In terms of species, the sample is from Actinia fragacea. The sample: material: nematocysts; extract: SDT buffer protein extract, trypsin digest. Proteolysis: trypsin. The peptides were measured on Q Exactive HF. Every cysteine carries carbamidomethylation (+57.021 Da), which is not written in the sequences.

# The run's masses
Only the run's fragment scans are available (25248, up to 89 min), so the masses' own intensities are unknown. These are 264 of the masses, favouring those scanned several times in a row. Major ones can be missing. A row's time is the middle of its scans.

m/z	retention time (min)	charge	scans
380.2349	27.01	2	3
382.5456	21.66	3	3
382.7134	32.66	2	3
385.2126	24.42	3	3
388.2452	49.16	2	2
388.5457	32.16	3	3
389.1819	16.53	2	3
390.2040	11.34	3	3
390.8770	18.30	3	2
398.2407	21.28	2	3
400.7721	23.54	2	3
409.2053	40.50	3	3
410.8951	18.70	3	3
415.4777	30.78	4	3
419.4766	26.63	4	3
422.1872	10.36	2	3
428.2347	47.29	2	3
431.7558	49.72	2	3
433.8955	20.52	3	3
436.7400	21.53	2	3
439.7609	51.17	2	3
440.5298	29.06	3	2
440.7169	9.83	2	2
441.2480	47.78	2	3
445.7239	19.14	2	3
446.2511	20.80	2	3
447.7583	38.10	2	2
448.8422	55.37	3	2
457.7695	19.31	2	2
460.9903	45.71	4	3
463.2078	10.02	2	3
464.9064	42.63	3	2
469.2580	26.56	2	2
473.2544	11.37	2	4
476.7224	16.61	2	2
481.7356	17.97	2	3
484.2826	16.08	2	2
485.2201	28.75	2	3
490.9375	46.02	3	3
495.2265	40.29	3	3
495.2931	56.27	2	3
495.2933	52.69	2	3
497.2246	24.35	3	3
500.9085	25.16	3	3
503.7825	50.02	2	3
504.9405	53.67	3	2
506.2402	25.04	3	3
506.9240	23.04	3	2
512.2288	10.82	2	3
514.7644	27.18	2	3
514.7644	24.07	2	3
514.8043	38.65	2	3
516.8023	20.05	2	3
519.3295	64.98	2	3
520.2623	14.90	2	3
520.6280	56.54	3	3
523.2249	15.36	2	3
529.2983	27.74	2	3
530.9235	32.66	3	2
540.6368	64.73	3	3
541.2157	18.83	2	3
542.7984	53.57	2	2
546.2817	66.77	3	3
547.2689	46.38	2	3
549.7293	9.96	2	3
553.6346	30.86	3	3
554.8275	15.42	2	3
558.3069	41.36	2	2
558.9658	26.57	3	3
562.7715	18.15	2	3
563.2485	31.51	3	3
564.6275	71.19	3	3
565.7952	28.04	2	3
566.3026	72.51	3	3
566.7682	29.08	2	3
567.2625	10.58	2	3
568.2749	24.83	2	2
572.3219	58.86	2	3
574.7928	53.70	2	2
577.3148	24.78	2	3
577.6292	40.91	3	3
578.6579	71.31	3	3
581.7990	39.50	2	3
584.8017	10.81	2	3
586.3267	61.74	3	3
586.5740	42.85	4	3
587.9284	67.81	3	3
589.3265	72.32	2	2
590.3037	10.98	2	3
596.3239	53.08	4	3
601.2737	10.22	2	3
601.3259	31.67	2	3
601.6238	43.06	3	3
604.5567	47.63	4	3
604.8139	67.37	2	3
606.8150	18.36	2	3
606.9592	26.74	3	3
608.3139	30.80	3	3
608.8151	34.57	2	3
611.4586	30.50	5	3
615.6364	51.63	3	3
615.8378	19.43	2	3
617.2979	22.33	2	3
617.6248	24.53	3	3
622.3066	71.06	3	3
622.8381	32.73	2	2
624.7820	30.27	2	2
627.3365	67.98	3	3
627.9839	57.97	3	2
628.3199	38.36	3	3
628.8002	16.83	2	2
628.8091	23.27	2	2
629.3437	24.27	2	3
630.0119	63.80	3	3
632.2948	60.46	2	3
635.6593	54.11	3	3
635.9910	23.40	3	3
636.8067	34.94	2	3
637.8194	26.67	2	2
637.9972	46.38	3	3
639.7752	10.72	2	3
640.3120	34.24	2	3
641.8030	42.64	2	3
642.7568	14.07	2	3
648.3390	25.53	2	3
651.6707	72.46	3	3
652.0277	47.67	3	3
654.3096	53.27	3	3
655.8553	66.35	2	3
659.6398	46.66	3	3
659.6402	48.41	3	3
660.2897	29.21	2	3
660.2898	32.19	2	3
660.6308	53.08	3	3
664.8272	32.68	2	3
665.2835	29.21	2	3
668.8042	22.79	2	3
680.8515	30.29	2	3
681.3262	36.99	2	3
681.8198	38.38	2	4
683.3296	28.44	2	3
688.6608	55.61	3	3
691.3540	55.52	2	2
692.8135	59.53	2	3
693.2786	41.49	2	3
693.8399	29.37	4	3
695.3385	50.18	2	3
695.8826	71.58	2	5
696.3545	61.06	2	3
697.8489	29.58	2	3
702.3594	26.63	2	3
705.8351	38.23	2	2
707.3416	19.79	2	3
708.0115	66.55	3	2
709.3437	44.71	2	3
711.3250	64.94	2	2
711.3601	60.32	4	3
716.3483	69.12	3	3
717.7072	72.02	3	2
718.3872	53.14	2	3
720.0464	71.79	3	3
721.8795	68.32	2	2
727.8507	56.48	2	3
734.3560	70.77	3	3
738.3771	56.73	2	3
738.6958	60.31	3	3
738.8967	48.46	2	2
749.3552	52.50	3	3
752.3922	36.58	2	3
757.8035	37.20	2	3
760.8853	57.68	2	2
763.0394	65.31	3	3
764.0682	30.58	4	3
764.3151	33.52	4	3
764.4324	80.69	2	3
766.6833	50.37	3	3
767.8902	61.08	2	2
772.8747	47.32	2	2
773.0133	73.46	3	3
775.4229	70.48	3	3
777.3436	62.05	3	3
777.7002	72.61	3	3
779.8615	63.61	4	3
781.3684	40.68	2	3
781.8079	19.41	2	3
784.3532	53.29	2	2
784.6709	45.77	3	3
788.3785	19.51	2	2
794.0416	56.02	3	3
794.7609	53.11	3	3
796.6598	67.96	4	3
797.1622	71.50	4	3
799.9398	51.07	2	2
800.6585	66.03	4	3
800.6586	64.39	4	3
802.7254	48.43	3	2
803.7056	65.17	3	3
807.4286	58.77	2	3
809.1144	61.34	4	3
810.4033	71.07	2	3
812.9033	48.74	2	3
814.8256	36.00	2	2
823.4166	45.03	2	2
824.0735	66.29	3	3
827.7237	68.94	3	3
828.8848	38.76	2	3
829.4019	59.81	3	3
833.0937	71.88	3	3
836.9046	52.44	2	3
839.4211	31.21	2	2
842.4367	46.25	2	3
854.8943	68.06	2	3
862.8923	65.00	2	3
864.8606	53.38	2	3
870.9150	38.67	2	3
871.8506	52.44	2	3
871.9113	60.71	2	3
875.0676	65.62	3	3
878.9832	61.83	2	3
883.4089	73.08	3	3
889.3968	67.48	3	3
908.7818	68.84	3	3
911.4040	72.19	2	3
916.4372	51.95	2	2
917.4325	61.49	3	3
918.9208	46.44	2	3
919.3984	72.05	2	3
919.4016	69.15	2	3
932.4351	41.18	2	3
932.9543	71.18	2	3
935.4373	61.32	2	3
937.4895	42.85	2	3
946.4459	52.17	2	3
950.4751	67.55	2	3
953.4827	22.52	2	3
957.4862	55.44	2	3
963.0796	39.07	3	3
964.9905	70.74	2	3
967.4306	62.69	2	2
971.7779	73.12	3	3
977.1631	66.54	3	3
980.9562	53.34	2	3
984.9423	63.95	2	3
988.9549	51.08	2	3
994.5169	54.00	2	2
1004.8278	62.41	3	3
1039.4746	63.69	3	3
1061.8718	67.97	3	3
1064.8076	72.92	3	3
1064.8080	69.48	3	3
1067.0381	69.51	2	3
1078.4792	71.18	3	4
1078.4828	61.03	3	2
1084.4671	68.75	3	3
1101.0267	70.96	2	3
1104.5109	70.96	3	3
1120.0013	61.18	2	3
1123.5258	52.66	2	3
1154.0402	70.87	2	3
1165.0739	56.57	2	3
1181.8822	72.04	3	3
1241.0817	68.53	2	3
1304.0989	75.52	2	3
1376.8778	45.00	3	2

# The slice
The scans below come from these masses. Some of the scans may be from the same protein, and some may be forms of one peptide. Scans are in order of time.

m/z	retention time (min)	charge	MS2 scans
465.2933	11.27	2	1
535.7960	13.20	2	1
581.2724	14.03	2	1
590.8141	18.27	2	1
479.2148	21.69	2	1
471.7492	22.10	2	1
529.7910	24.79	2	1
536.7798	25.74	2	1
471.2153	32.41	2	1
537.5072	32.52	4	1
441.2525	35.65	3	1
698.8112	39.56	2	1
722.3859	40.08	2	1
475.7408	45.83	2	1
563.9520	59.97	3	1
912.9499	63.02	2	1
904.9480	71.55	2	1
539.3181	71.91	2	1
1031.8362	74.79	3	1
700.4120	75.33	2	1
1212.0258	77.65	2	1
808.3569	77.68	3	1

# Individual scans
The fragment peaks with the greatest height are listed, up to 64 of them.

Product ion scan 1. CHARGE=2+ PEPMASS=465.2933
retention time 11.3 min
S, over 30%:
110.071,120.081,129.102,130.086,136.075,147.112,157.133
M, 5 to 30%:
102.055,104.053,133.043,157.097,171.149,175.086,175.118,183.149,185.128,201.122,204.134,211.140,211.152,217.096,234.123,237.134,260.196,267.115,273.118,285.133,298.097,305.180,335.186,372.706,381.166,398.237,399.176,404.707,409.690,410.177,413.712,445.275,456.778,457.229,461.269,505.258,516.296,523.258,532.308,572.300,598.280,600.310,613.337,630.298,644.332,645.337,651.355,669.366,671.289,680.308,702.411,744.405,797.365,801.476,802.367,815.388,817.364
Labelled peaks: 129.102 is y1-H2O, 130.086 is y1-NH3, 147.112 is y1, 204.134 is y2, 211.140 is b2-NH3, 305.180 is y3, 456.778 is precursor-NH3^2, 461.269 is y5, 572.300 is y6-NH3, 702.411 is y7, 801.476 is y8
Proposed peptide: KVLQGVTGK
Conf.: 0.99
From: ABC transporter G family member 28-like (LOC116307862, A0A6P8J271, Actinia tenebrosa)

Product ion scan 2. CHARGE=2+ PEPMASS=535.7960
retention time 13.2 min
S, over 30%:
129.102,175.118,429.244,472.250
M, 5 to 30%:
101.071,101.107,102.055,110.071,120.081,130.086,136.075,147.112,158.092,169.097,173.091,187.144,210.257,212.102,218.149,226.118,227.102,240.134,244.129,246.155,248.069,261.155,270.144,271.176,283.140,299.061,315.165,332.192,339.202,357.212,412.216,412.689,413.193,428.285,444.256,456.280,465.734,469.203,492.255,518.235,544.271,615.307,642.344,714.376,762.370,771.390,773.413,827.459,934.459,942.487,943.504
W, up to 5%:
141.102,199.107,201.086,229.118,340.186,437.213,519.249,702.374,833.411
Labelled peaks: 101.107 is a1, 129.102 is y1-H2O, 130.086 is y1-NH3, 147.112 is y1, 212.102 is internal PN, 218.149 is y2, 226.118 is b2-H2O, 227.102 is b2-NH3, 229.118 is internal DL, 244.129 is b2, 283.140 is internal PNA, 315.165 is y3-NH3, 332.192 is y3, 339.202 is b3-H2O, 340.186 is b3-NH3, 357.212 is b3, 412.216 is y4-NH3, 428.285 is a4, 429.244 is y4, 456.280 is b4, 544.271 is y5, 615.307 is y6, 642.344 is b6, 714.376 is y7, 827.459 is y8, 942.487 is y9
Proposed peptide: KDLVADPNAK
Conf.: 0.99
From: Protein kinase C (LOC116297255, A0A6P8I1B0, Actinia tenebrosa)

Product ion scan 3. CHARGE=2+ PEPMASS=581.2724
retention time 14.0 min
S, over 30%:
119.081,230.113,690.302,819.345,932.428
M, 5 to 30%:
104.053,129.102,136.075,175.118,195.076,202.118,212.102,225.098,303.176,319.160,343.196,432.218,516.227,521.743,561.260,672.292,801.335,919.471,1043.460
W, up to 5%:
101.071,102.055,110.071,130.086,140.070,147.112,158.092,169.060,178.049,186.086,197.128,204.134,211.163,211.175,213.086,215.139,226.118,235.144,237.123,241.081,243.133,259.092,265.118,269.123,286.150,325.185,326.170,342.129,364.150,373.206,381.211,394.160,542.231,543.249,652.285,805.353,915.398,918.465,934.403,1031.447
Labelled peaks: 101.071 is immonium Q, 102.055 is immonium E, 158.092 is y1-NH3, 175.118 is y1, 202.118 is a2, 212.102 is b2-H2O, 213.086 is b2-NH3, 215.139 is internal LE-CO, 230.113 is b2, 241.081 is internal EE-H2O, 243.133 is internal LE, 259.092 is internal EE, 286.150 is y2-NH3, 303.176 is y2, 325.185 is b3-H2O, 326.170 is b3-NH3, 343.196 is b3, 432.218 is y3, 521.743 is y8-H2O^2, 543.249 is y4-H2O, 561.260 is y4, 672.292 is y5-H2O, 690.302 is y5, 801.335 is y6-H2O, 819.345 is y6, 915.398 is y7-NH3, 932.428 is y7, 1043.460 is y8-NH3
Proposed peptide: TQLEEEEQR
Conf.: 0.99
From: Protein kinase C (LOC116297255, A0A6P8I1B0, Actinia tenebrosa)

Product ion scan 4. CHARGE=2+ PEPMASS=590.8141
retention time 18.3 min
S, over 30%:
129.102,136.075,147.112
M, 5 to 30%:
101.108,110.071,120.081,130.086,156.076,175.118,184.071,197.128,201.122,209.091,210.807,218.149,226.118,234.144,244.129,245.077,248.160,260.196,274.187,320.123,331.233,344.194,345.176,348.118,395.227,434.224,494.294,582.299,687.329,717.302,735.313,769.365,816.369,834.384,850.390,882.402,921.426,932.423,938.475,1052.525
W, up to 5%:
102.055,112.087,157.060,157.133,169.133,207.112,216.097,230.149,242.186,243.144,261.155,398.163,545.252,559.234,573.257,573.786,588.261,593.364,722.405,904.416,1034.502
Labelled peaks: 101.108 is a1, 102.055 is immonium E, 129.102 is y1-H2O, 130.086 is y1-NH3, 136.075 is immonium Y, 147.112 is y1, 216.097 is internal NT, 226.118 is b2-NH3, 242.186 is y2-H2O, 243.144 is b2, 245.077 is internal DE, 260.196 is y2, 331.233 is y3, 344.194 is b3, 494.294 is y4, 582.299 is precursor-NH3^2, 588.261 is b5, 593.364 is y5, 687.329 is b6, 722.405 is y6, 850.390 is b7, 921.426 is b8, 938.475 is y8, 1034.502 is b9, 1052.525 is y9
Proposed peptide: KNTDEVYAIK
Conf.: 0.99
From: Protein kinase C (LOC116297255, A0A6P8I1B0, Actinia tenebrosa)

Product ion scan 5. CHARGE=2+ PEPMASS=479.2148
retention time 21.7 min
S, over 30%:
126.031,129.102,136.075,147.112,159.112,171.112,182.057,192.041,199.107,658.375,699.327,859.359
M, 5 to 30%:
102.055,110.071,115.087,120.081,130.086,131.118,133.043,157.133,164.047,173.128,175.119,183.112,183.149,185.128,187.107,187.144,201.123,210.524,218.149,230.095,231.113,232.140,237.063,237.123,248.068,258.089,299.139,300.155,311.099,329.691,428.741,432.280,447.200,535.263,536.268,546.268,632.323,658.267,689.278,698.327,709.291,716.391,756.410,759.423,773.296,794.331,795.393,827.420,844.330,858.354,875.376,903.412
Labelled peaks: 120.081 is immonium F, 129.102 is y1-H2O, 130.086 is y1-NH3, 133.043 is immonium C(cam), 147.112 is y1, 157.133 is a2, 185.128 is b2, 300.155 is b3, 447.200 is y4-CH4SO, 658.267 is y5, 709.291 is y6-CH4SO, 773.296 is y6, 844.330 is y7
Proposed peptide: IADFGM(ox)CK
Conf.: 0.70
Alternatives: LADFGM(ox)CK 0.15
The I/L forms fit the peaks equally well.
From: Protein kinase C (LOC116297255, A0A6P8I1B0, Actinia tenebrosa)

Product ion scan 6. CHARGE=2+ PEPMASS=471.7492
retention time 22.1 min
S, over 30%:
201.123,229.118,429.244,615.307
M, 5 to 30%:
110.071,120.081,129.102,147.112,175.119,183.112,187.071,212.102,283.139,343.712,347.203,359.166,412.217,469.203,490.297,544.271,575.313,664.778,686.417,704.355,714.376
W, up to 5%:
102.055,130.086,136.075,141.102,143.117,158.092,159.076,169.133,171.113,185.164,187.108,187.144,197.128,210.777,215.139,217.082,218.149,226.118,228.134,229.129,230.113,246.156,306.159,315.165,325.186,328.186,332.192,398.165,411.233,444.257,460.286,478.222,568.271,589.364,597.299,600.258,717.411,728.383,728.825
Against scan 2, this peptide measures about 128.09 Da lighter. Shared peaks include scan 2's y1, y2, y3, y4, y5, y6 and y7. Moved by the same mass: scan 2's b3 to 229.118 (b2 here), b4 to 328.186 (b3 here).
Labelled peaks: 129.102 is y1-H2O, 130.086 is y1-NH3, 143.117 is internal VA-CO, 147.112 is y1, 159.076 is internal AD-CO, 171.113 is internal VA, 187.071 is internal AD, 201.123 is a2, 212.102 is internal PN, 218.149 is y2, 229.118 is b2, 283.139 is internal PNA, 315.165 is y3-NH3, 328.186 is b3, 332.192 is y3, 398.165 is internal ADPN, 411.233 is y4-H2O, 412.217 is y4-NH3, 429.244 is y4, 544.271 is y5, 597.299 is y6-H2O, 615.307 is y6, 714.376 is y7
Proposed peptide: DLVADPNAK
Conf.: 0.99
From: Protein kinase C (LOC116297255, A0A6P8I1B0, Actinia tenebrosa)

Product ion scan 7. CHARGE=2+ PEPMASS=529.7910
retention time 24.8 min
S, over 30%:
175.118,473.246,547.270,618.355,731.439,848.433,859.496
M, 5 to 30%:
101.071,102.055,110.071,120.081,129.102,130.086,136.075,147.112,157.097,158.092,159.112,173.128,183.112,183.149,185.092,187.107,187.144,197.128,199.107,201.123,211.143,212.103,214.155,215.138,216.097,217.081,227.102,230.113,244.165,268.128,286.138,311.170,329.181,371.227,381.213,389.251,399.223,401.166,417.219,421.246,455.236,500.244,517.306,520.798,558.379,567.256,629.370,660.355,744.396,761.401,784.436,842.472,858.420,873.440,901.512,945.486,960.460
Labelled peaks: 102.055 is immonium E, 129.102 is y1-H2O, 130.086 is y1-NH3, 147.112 is y1, 183.149 is a2, 211.143 is b2, 268.128 is internal PST-H2O, 286.138 is internal PST, 371.227 is a4, 399.223 is b4, 401.166 is internal PSSE, 473.246 is y9^2, 547.270 is y5, 660.355 is y6, 761.401 is y7, 848.433 is y8, 945.486 is y9
Proposed peptide: LPSTIPSSEK
Conf.: 0.99
From: ABC transporter G family member 28-like (LOC116307862, A0A6P8J271, Actinia tenebrosa)
Probable second peptide in the scan: VTQITQTIR, 2+, precursor 530.31. Ions: 175.118 is y1, 201.123 is b2, 329.181 is b3, 389.251 is y3, 517.306 is y4, 618.355 is y5, 731.439 is y6, 859.496 is y7

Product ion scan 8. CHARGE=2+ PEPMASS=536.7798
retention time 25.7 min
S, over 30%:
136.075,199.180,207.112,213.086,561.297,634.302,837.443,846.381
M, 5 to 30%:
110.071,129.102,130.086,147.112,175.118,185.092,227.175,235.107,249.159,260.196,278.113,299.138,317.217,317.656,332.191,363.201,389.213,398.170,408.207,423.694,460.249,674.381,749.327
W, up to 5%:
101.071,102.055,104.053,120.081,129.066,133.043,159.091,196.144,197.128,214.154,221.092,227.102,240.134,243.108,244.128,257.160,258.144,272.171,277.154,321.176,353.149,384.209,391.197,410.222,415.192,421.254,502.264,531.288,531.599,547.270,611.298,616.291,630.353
Labelled peaks: 102.055 is immonium E, 129.102 is y1-H2O, 130.086 is y1-NH3, 147.112 is y1, 199.180 is a2, 227.175 is b2, 317.656 is y6^2, 321.176 is y3, 408.207 is y4, 423.694 is y8^2, 616.291 is y6-H2O, 634.302 is y6, 749.327 is y7, 846.381 is y8
Proposed peptide: LLPDPESSSK
Conf.: 0.99
From: Protein kinase C (LOC116297255, A0A6P8I1B0, Actinia tenebrosa)

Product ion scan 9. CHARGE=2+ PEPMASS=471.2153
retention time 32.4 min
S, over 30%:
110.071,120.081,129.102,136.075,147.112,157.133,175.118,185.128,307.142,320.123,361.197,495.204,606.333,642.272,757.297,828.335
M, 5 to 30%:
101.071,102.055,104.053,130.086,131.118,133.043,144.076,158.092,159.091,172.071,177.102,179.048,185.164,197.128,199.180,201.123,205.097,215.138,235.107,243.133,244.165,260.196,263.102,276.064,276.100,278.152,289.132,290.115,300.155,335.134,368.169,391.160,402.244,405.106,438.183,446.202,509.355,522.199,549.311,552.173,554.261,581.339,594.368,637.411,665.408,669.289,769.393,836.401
Labelled peaks: 104.053 is immonium M, 120.081 is immonium F, 129.102 is y1-H2O, 130.086 is y1-NH3, 133.043 is immonium C(cam), 147.112 is y1, 157.133 is a2, 177.102 is internal FG-CO, 185.128 is b2, 205.097 is internal FG, 235.107 is internal DF-CO, 263.102 is internal DF, 289.132 is y2-H2O, 290.115 is y2-NH3, 300.155 is b3, 307.142 is y2, 320.123 is internal DFG, 391.160 is internal ADFG, 438.183 is y3, 495.204 is y4, 642.272 is y5, 757.297 is y6, 828.335 is y7
Proposed peptide: IADFGMCK
Conf.: 0.80
Alternatives: LADFGMCK 0.20
The I/L forms fit the peaks equally well.
From: Protein kinase C (LOC116297255, A0A6P8I1B0, Actinia tenebrosa)
Probable second peptide in the scan: NGYGFINR, 2+, precursor 470.74. Ions: 172.071 is b2, 175.118 is y1, 335.134 is b3, 402.244 is y3, 549.311 is y4, 606.333 is y5, 769.393 is y6

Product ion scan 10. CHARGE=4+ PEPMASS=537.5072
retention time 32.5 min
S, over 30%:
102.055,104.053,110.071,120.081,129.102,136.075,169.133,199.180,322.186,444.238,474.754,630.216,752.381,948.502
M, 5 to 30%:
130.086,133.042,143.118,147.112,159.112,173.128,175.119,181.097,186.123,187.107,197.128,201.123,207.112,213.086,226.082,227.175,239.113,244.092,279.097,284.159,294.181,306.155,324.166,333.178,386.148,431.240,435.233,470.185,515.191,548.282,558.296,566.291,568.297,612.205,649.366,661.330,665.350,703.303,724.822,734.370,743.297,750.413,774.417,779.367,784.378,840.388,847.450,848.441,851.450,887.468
Labelled peaks: 102.055 is immonium E, 110.071 is immonium H, 120.081 is immonium F, 129.102 is y1-H2O, 130.086 is y1-NH3, 133.042 is a1, 147.112 is y1, 284.159 is internal PVS, 294.181 is y2, 333.178 is y5^2, 386.148 is b4, 431.240 is y3, 470.185 is internal PGAED, 474.754 is y8^2, 515.191 is b5, 568.297 is y4, 612.205 is b6-H2O, 630.216 is b6, 665.350 is y5, 734.370 is y6-H2O, 743.297 is b7, 752.381 is y6, 851.450 is y7, 948.502 is y8
Proposed peptide: CPGAEDLNENVPVSPHHFK
Conf.: 0.99
From: Protein kinase C (LOC116297255, A0A6P8I1B0, Actinia tenebrosa)
Probable second peptide in the scan: SVHTVIDFR, 2+, precursor 537.29. Ions: 175.119 is y1, 187.107 is b2, 322.186 is y2, 324.166 is b3, 649.366 is y5, 750.413 is y6, 887.468 is y7

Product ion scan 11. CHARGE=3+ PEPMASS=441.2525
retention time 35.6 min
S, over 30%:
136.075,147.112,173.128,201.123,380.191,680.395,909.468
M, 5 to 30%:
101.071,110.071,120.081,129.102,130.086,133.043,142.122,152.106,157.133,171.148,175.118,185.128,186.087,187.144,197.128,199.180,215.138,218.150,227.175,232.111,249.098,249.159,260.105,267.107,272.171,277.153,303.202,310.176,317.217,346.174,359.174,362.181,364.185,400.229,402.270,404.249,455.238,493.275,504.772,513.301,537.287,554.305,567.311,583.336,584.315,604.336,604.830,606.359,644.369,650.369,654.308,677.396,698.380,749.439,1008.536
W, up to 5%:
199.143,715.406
Labelled peaks: 101.071 is immonium Q, 110.071 is immonium H, 133.043 is immonium C(cam), 175.118 is y1, 187.144 is a2, 197.128 is b2-H2O, 215.138 is b2, 272.171 is y2, 359.174 is internal VVC, 400.229 is y3, 455.238 is y7^2, 504.772 is y8^2, 537.287 is y4, 554.305 is y9^2, 604.830 is y10^2, 650.369 is y5, 749.439 is y6, 909.468 is y7, 1008.536 is y8
Proposed peptide: LTVVCVIHQPR
Conf.: 0.99
From: ABC transporter G family member 28-like (LOC116307862, A0A6P8J271, Actinia tenebrosa)
Probable second peptide in the scan: EHLLLANQVGVK, 3+, precursor 440.93. Ions: 147.112 is y1, 267.107 is b2, 303.202 is y3, 380.191 is b3, 402.270 is y4, 493.275 is b4, 606.359 is b5, 644.369 is y6, 677.396 is b6, 715.406 is y7

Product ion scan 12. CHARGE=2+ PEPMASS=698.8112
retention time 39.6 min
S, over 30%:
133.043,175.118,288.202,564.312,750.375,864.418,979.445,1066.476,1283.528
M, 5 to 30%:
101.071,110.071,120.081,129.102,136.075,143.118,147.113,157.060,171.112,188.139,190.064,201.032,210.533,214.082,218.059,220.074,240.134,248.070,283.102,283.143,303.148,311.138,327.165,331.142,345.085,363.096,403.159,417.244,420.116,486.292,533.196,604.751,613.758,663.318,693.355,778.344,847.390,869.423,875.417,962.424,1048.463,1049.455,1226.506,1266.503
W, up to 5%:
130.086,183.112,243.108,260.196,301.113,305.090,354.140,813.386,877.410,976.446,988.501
Labelled peaks: 120.081 is immonium F, 133.043 is immonium C(cam), 143.118 is a2, 171.112 is b2, 175.118 is y1, 190.064 is internal GC-CO, 218.059 is internal GC, 220.074 is internal CS-CO, 248.070 is internal CS, 283.102 is internal NGE-H2O, 288.202 is y2, 301.113 is internal NGE, 303.148 is a3, 305.090 is internal GCS, 331.142 is b3, 345.085 is internal CSD-H2O, 363.096 is internal CSD, 417.244 is y3, 420.116 is internal GCSD, 533.196 is b5, 564.312 is y4, 604.751 is y10-H2O^2, 613.758 is y10^2, 693.355 is y5, 750.375 is y6, 847.390 is y7-NH3, 864.418 is y7, 962.424 is y8-NH3, 979.445 is y8, 1048.463 is y9-H2O, 1049.455 is y9-NH3, 1066.476 is y9, 1226.506 is y10, 1266.503 is y11-NH3, 1283.528 is y11
Proposed peptide: LGCSDNGEFEIR
Conf.: 0.99
From: Protein kinase C (LOC116297255, A0A6P8I1B0, Actinia tenebrosa)

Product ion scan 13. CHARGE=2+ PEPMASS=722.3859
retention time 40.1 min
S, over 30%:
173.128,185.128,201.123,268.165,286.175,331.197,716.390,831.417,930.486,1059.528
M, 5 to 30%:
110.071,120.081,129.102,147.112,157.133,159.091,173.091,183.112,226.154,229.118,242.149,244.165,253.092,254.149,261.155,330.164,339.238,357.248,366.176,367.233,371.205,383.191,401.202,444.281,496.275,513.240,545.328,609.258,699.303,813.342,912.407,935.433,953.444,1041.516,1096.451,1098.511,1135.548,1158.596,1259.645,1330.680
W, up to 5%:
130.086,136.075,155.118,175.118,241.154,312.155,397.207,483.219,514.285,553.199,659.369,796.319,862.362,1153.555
Labelled peaks: 129.102 is y1-H2O, 130.086 is y1-NH3, 147.112 is y1, 157.133 is a2, 173.091 is internal AT, 173.128 is internal TV-CO, 183.112 is internal TV-H2O, 185.128 is b2, 201.123 is internal TV, 226.154 is y2-H2O, 229.118 is internal VE, 244.165 is y2, 268.165 is b3-H2O, 286.175 is b3, 312.155 is internal TVE-H2O, 330.164 is internal TVE, 331.197 is y3, 367.233 is b4-H2O, 401.202 is internal ATVE, 444.281 is y4, 496.275 is b5-H2O, 514.285 is b5, 545.328 is y5, 659.369 is y6, 716.390 is y7, 831.417 is y8, 930.486 is y9, 1041.516 is y10-H2O, 1059.528 is y10, 1158.596 is y11, 1259.645 is y12, 1330.680 is y13
Proposed peptide: IATVEVDGNTISPK
Conf.: 0.99
From: ABC transporter G family member 28-like (LOC116307862, A0A6P8J271, Actinia tenebrosa)

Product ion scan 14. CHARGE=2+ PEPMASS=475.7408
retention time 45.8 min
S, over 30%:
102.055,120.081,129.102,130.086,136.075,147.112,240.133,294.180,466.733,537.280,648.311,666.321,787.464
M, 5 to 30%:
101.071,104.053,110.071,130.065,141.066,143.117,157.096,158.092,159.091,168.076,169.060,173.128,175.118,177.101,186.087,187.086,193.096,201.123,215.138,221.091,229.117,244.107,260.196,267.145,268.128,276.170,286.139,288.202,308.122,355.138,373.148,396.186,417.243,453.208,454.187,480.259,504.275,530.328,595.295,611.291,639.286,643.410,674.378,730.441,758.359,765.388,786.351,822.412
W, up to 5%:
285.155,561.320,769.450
Labelled peaks: 101.071 is a1, 102.055 is immonium E, 120.081 is immonium F, 129.102 is y1-H2O, 130.086 is y1-NH3, 147.112 is y1, 157.096 is internal GV, 158.092 is a2, 159.091 is immonium W, 168.076 is b2-H2O, 169.060 is b2-NH3, 186.087 is b2, 201.123 is internal VE-CO, 229.117 is internal VE, 244.107 is internal GW, 267.145 is b3-H2O, 268.128 is b3-NH3, 276.170 is y2-H2O, 285.155 is b3, 286.139 is internal GVE, 294.180 is y2, 355.138 is internal EGW-H2O, 373.148 is internal EGW, 396.186 is b4-H2O, 453.208 is b5-H2O, 454.187 is b5-NH3, 466.733 is precursor-H2O^2, 480.259 is y3, 537.280 is y4, 639.286 is b6-H2O, 648.311 is y5-H2O, 666.321 is y5, 765.388 is y6, 786.351 is b7-H2O, 822.412 is y7
Proposed peptide: QGVEGWFK
Conf.: 0.99
From: Protein kinase C (LOC116297255, A0A6P8I1B0, Actinia tenebrosa)
Probable second peptide in the scan: YGSILEIR, 2+, precursor 475.77. Ions: 175.118 is y1, 221.091 is b2, 288.202 is y2, 308.122 is b3, 417.243 is y3, 530.328 is y4, 643.410 is y5, 730.441 is y6, 787.464 is y7

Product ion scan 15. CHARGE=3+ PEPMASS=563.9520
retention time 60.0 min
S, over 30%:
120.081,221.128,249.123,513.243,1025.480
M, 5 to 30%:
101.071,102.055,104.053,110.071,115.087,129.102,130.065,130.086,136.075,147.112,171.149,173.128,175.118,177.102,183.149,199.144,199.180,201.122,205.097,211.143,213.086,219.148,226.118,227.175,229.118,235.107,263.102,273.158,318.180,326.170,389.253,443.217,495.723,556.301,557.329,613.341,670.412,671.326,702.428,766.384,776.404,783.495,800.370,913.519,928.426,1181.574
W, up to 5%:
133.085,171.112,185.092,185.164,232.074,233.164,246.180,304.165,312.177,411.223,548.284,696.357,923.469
Labelled peaks: 101.071 is immonium Q, 102.055 is immonium E, 104.053 is immonium M, 110.071 is immonium H, 120.081 is immonium F, 171.112 is internal IG, 175.118 is y1, 177.102 is internal GF-CO, 201.122 is internal DI-CO, 205.097 is internal GF, 221.128 is a2, 226.118 is internal PQ, 229.118 is internal DI, 249.123 is b2, 304.165 is internal GFV, 312.177 is y2, 318.180 is internal FIG, 443.217 is y3, 513.243 is y8^2, 548.284 is b5-H2O, 556.301 is y4, 671.326 is y5, 800.370 is y6, 928.426 is y7, 1025.480 is y8
Proposed peptide: TFIGFVPQEDIMHR
Conf.: 0.99
From: ABC transporter G family member 28-like (LOC116307862, A0A6P8J271, Actinia tenebrosa)

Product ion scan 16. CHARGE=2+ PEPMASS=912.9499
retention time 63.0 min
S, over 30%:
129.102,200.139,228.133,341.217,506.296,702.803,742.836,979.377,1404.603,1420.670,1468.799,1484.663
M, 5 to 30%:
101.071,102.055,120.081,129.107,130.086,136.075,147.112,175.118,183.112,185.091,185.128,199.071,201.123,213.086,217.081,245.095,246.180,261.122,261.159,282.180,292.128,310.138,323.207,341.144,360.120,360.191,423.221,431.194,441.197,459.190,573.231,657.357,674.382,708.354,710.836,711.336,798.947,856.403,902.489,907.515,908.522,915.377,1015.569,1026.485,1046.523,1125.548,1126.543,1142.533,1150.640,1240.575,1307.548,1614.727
Labelled peaks: 120.081 is immonium F, 129.102 is y1-H2O, 130.086 is y1-NH3, 136.075 is immonium Y, 147.112 is y1, 185.091 is internal DP-CO, 200.139 is a2, 213.086 is internal DP, 228.133 is b2, 245.095 is internal PM(ox), 246.180 is y2, 261.122 is internal PY, 292.128 is internal GFS, 323.207 is b3-H2O, 341.217 is b3, 360.120 is internal PM(ox)D, 360.191 is internal PYV, 459.190 is internal PM(ox)DV, 506.296 is y4, 573.231 is internal PM(ox)DVN, 708.354 is y6, 710.836 is y13-CH4SO^2, 711.336 is y13-CH4SO^2 M+1, 742.836 is y13^2, 1026.485 is y9, 1125.548 is y10, 1126.543 is y10 M+1, 1240.575 is y11, 1420.670 is y13-CH4SO, 1484.663 is y13
Proposed peptide: NLIPM(ox)DVNGFSDPYVK
Conf.: 0.99
From: Protein kinase C (LOC116297255, A0A6P8I1B0, Actinia tenebrosa)

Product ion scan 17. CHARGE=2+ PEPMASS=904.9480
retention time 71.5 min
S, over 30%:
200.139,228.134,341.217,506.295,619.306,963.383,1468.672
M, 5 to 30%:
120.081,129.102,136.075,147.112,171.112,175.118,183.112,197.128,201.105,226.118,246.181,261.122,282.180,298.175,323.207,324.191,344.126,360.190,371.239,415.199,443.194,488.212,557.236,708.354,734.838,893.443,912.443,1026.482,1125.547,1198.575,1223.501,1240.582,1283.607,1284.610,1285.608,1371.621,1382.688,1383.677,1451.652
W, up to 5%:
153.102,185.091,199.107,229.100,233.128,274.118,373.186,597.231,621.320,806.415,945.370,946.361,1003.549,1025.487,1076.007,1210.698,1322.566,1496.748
Compared with scan 16, this peptide measures about 16.00 Da lighter. Shared peaks include scan 16's b3, y1, y2, y4, y6, y9, y10 and y11. Shifted by that mass, divided by the ion's charge: that scan's y13 to 1468.672, y13^2 to 734.838.
Labelled peaks: 120.081 is immonium F, 129.102 is y1-H2O, 136.075 is immonium Y, 147.112 is y1, 200.139 is a2, 201.105 is internal PM-CO, 228.134 is b2, 229.100 is internal PM, 233.128 is internal PY-CO, 246.181 is y2, 261.122 is internal PY, 323.207 is b3-H2O, 324.191 is b3-NH3, 341.217 is b3, 344.126 is internal PMD, 360.190 is internal PYV, 443.194 is internal PMDV, 506.295 is y4, 557.236 is internal PMDVN, 621.320 is y5, 708.354 is y6, 734.838 is y13^2, 912.443 is y8, 1026.482 is y9, 1125.547 is y10, 1240.582 is y11, 1371.621 is y12, 1451.652 is y13-NH3, 1468.672 is y13
Proposed peptide: NLIPMDVNGFSDPYVK
Conf.: 0.99
From: Protein kinase C (LOC116297255, A0A6P8I1B0, Actinia tenebrosa)

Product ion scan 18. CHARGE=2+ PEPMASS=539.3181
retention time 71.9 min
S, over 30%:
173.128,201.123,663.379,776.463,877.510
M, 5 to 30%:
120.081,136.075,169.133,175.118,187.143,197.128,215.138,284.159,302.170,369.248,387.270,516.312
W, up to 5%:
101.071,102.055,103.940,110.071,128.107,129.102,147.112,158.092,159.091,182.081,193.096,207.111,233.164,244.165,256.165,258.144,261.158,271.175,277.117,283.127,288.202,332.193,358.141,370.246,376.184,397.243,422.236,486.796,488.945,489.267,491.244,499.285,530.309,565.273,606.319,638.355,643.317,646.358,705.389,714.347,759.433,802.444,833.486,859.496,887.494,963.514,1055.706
Labelled peaks: 102.055 is immonium E, 120.081 is immonium F, 158.092 is y1-NH3, 173.128 is a2, 175.118 is y1, 187.143 is internal LT-CO, 197.128 is internal LT-H2O, 201.123 is b2, 215.138 is internal LT, 233.164 is internal IF-CO, 261.158 is internal IF, 271.175 is y2-NH3, 277.117 is internal FE, 284.159 is b3-H2O, 288.202 is y2, 302.170 is b3, 332.193 is y5^2, 370.246 is y3-NH3, 376.184 is internal FEV, 387.270 is y3, 397.243 is b4-H2O, 486.796 is y8-H2O^2, 489.267 is internal IFEV, 499.285 is y4-NH3, 516.312 is y4, 530.309 is precursor-H2O^2, 646.358 is y5-NH3, 663.379 is y5, 759.433 is y6-NH3, 776.463 is y6, 859.496 is y7-H2O, 877.510 is y7
Proposed peptide: SLTIFEVLR
Conf.: 0.99
From: ABC transporter G family member 28-like (LOC116307862, A0A6P8J271, Actinia tenebrosa)

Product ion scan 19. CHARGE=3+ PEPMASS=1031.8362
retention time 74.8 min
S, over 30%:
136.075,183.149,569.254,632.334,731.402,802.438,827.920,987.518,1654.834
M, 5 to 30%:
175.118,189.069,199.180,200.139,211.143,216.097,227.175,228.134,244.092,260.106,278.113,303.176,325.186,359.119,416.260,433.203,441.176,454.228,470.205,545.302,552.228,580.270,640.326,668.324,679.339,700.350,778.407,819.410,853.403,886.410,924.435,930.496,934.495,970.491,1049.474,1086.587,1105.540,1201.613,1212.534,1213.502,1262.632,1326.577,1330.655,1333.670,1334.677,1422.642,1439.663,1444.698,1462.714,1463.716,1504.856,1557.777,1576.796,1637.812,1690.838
Labelled peaks: 136.075 is immonium Y, 175.118 is y1, 183.149 is internal IP-CO, 199.180 is a2, 200.139 is internal NI-CO, 211.143 is internal IP, 216.097 is internal SQ, 227.175 is b2, 228.134 is internal NI, 244.092 is internal NE, 278.113 is internal YN, 303.176 is y2, 325.186 is internal NIP, 359.119 is internal NED, 416.260 is y3, 441.176 is internal YYN, 454.228 is internal PINE, 545.302 is y4, 569.254 is internal PINED, 632.334 is y5, 668.324 is internal PINEDV, 700.350 is b6, 731.402 is y6, 802.438 is y7, 819.410 is y15-NH3^2, 827.920 is y15^2, 886.410 is b8, 930.496 is y8, 970.491 is y9-NH3, 987.518 is y9, 1049.474 is b9, 1086.587 is y10, 1201.613 is y11, 1212.534 is b10, 1326.577 is b11, 1330.655 is y12, 1422.642 is b12-NH3, 1439.663 is b12, 1444.698 is y13, 1557.777 is y14, 1637.812 is y15-NH3, 1654.834 is y15
Proposed peptide: LLSQEEGEYYNIPINEDVGQAVSELQR
Conf.: 0.99
From: Protein kinase C (LOC116297255, A0A6P8I1B0, Actinia tenebrosa)

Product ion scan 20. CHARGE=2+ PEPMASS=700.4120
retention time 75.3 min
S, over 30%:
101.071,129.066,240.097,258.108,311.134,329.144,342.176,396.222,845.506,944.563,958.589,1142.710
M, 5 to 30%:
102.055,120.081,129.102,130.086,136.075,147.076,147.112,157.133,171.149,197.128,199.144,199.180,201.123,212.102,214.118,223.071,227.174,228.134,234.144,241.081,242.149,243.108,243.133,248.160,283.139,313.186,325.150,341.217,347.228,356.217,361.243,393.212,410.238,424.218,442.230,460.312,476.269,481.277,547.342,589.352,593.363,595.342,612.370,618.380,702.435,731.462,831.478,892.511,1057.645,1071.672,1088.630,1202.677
Labelled peaks: 102.055 is immonium E, 129.102 is y1-H2O, 130.086 is y1-NH3, 147.112 is y1, 214.118 is b2, 248.160 is y2, 325.150 is b3-H2O, 361.243 is y3, 476.269 is y4, 589.352 is y5, 702.435 is y6, 831.478 is y7, 944.563 is y8, 1057.645 is y9
Proposed peptide: VNEIIELLDLTK
Conf.: 0.90
From: ABC transporter G family member 28-like (LOC116307862, A0A6P8J271, Actinia tenebrosa)

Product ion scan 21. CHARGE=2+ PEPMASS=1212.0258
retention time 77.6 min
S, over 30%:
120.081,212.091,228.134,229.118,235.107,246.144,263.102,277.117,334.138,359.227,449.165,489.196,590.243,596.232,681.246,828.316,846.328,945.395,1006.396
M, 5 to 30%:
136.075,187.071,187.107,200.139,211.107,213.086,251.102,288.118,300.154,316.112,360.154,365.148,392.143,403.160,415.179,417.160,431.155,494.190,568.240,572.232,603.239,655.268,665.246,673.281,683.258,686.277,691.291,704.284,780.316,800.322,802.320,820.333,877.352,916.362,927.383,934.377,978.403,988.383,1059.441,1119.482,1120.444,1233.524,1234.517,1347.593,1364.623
Labelled peaks: 120.081 is immonium F, 136.075 is immonium Y, 187.071 is internal EG, 213.086 is internal PD, 228.134 is y2-H2O, 229.118 is y2-NH3, 235.107 is a2, 246.144 is y2, 251.102 is internal SY, 263.102 is b2, 277.117 is internal FE, 288.118 is internal TEG, 300.154 is internal GEI, 316.112 is internal EGE, 334.138 is internal FEG, 359.227 is y3, 360.154 is internal PDF, 392.143 is b3, 417.160 is internal TEGE, 431.155 is b4-H2O, 449.165 is b4, 489.196 is internal PDFE, 568.240 is a5, 590.243 is internal PDFET, 596.232 is b5, 655.268 is a6, 665.246 is b6-H2O, 683.258 is b6, 691.291 is internal PDFETT, 828.316 is b7-H2O, 846.328 is b7, 927.383 is b8-H2O, 945.395 is b8, 1059.441 is b9, 1347.593 is y12-NH3, 1364.623 is y12
Proposed peptide: DFEGFSYVNPDFETTEGEINL
Conf.: 0.90
From: Protein kinase C (LOC116297255, A0A6P8I1B0, Actinia tenebrosa)

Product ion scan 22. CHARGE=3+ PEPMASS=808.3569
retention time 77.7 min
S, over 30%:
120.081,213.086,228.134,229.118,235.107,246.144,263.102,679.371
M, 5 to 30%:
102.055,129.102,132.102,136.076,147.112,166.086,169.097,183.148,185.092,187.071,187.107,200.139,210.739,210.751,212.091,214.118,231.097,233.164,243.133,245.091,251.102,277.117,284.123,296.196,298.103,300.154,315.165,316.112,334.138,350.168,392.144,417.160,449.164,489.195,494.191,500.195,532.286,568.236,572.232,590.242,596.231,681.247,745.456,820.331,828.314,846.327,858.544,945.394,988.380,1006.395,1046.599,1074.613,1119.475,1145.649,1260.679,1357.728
The same neutral mass as scan 21, at another charge and at about the same time. The peaks in common include scan 21's b2, b3, b4, b5, b7, b8 and y2.
Labelled peaks: 102.055 is immonium E, 120.081 is immonium F, 132.102 is y1, 136.076 is immonium Y, 185.092 is internal PD-CO, 187.071 is internal EG, 213.086 is internal PD, 214.118 is internal VN, 228.134 is y2-H2O, 229.118 is y2-NH3, 231.097 is internal ET, 235.107 is a2, 243.133 is internal EI, 245.091 is b2-H2O, 246.144 is y2, 251.102 is internal SY, 263.102 is b2, 277.117 is internal FE, 298.103 is internal EGE-H2O, 300.154 is internal GEI, 316.112 is internal EGE, 334.138 is internal FEG, 350.168 is internal SYV, 392.144 is b3, 417.160 is internal TEGE, 449.164 is b4, 489.195 is internal PDFE, 568.236 is a5, 590.242 is internal PDFET, 596.231 is b5, 828.314 is b7-H2O, 846.327 is b7, 945.394 is b8
Proposed peptide: DFEGFSYVNPDFETTEGEINL
Conf.: 0.90
From: Protein kinase C (LOC116297255, A0A6P8I1B0, Actinia tenebrosa)

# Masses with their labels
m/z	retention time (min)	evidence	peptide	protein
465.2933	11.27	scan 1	KVLQGVTGK	ABC transporter G family member 28-like (A0A6P8J271)
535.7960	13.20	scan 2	KDLVADPNAK	Protein kinase C (A0A6P8I1B0)
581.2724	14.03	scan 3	TQLEEEEQR	Protein kinase C (A0A6P8I1B0)
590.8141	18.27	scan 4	KNTDEVYAIK	Protein kinase C (A0A6P8I1B0)
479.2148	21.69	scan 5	IADFGM(ox)CK (I or L uncertain)	Protein kinase C (A0A6P8I1B0)
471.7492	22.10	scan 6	DLVADPNAK	Protein kinase C (A0A6P8I1B0)
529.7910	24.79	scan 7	LPSTIPSSEK	ABC transporter G family member 28-like (A0A6P8J271)
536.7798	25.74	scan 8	LLPDPESSSK	Protein kinase C (A0A6P8I1B0)
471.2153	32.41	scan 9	IADFGMCK (I or L uncertain)	Protein kinase C (A0A6P8I1B0)
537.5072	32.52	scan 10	CPGAEDLNENVPVSPHHFK	Protein kinase C (A0A6P8I1B0)
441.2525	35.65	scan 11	LTVVCVIHQPR	ABC transporter G family member 28-like (A0A6P8J271)
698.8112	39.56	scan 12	LGCSDNGEFEIR	Protein kinase C (A0A6P8I1B0)
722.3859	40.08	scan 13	IATVEVDGNTISPK	ABC transporter G family member 28-like (A0A6P8J271)
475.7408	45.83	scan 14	QGVEGWFK	Protein kinase C (A0A6P8I1B0)
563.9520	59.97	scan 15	TFIGFVPQEDIMHR	ABC transporter G family member 28-like (A0A6P8J271)
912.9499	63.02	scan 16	NLIPM(ox)DVNGFSDPYVK	Protein kinase C (A0A6P8I1B0)
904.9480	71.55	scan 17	NLIPMDVNGFSDPYVK	Protein kinase C (A0A6P8I1B0)
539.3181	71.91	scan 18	SLTIFEVLR	ABC transporter G family member 28-like (A0A6P8J271)
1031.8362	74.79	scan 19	LLSQEEGEYYNIPINEDVGQAVSELQR	Protein kinase C (A0A6P8I1B0)
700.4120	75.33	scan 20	VNEIIELLDLTK	ABC transporter G family member 28-like (A0A6P8J271)
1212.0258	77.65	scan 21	DFEGFSYVNPDFETTEGEINL	Protein kinase C (A0A6P8I1B0)
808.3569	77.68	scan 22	DFEGFSYVNPDFETTEGEINL	Protein kinase C (A0A6P8I1B0)

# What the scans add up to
- Scans 1, 7, 11, 13, 15, 18 and 20: 7 peptides of ABC transporter G family member 28-like (LOC116307862, A0A6P8J271, Actinia tenebrosa). These scans cover residues 275-288, 309-317, 369-391, 398-407, 411-422 and 487-497 of its 870 residues.
- Scans 2, 3, 4, 5, 6, 8, 9, 10, 12, 14, 16, 17, 19, 21 and 22: 12 peptides of Protein kinase C (LOC116297255, A0A6P8I1B0, Actinia tenebrosa). These scans cover residues 76-94, 180-195, 198-207, 267-301, 308-316, 321-330, 357-366, 477-484, 579-590 and 651-671 of its 671 residues.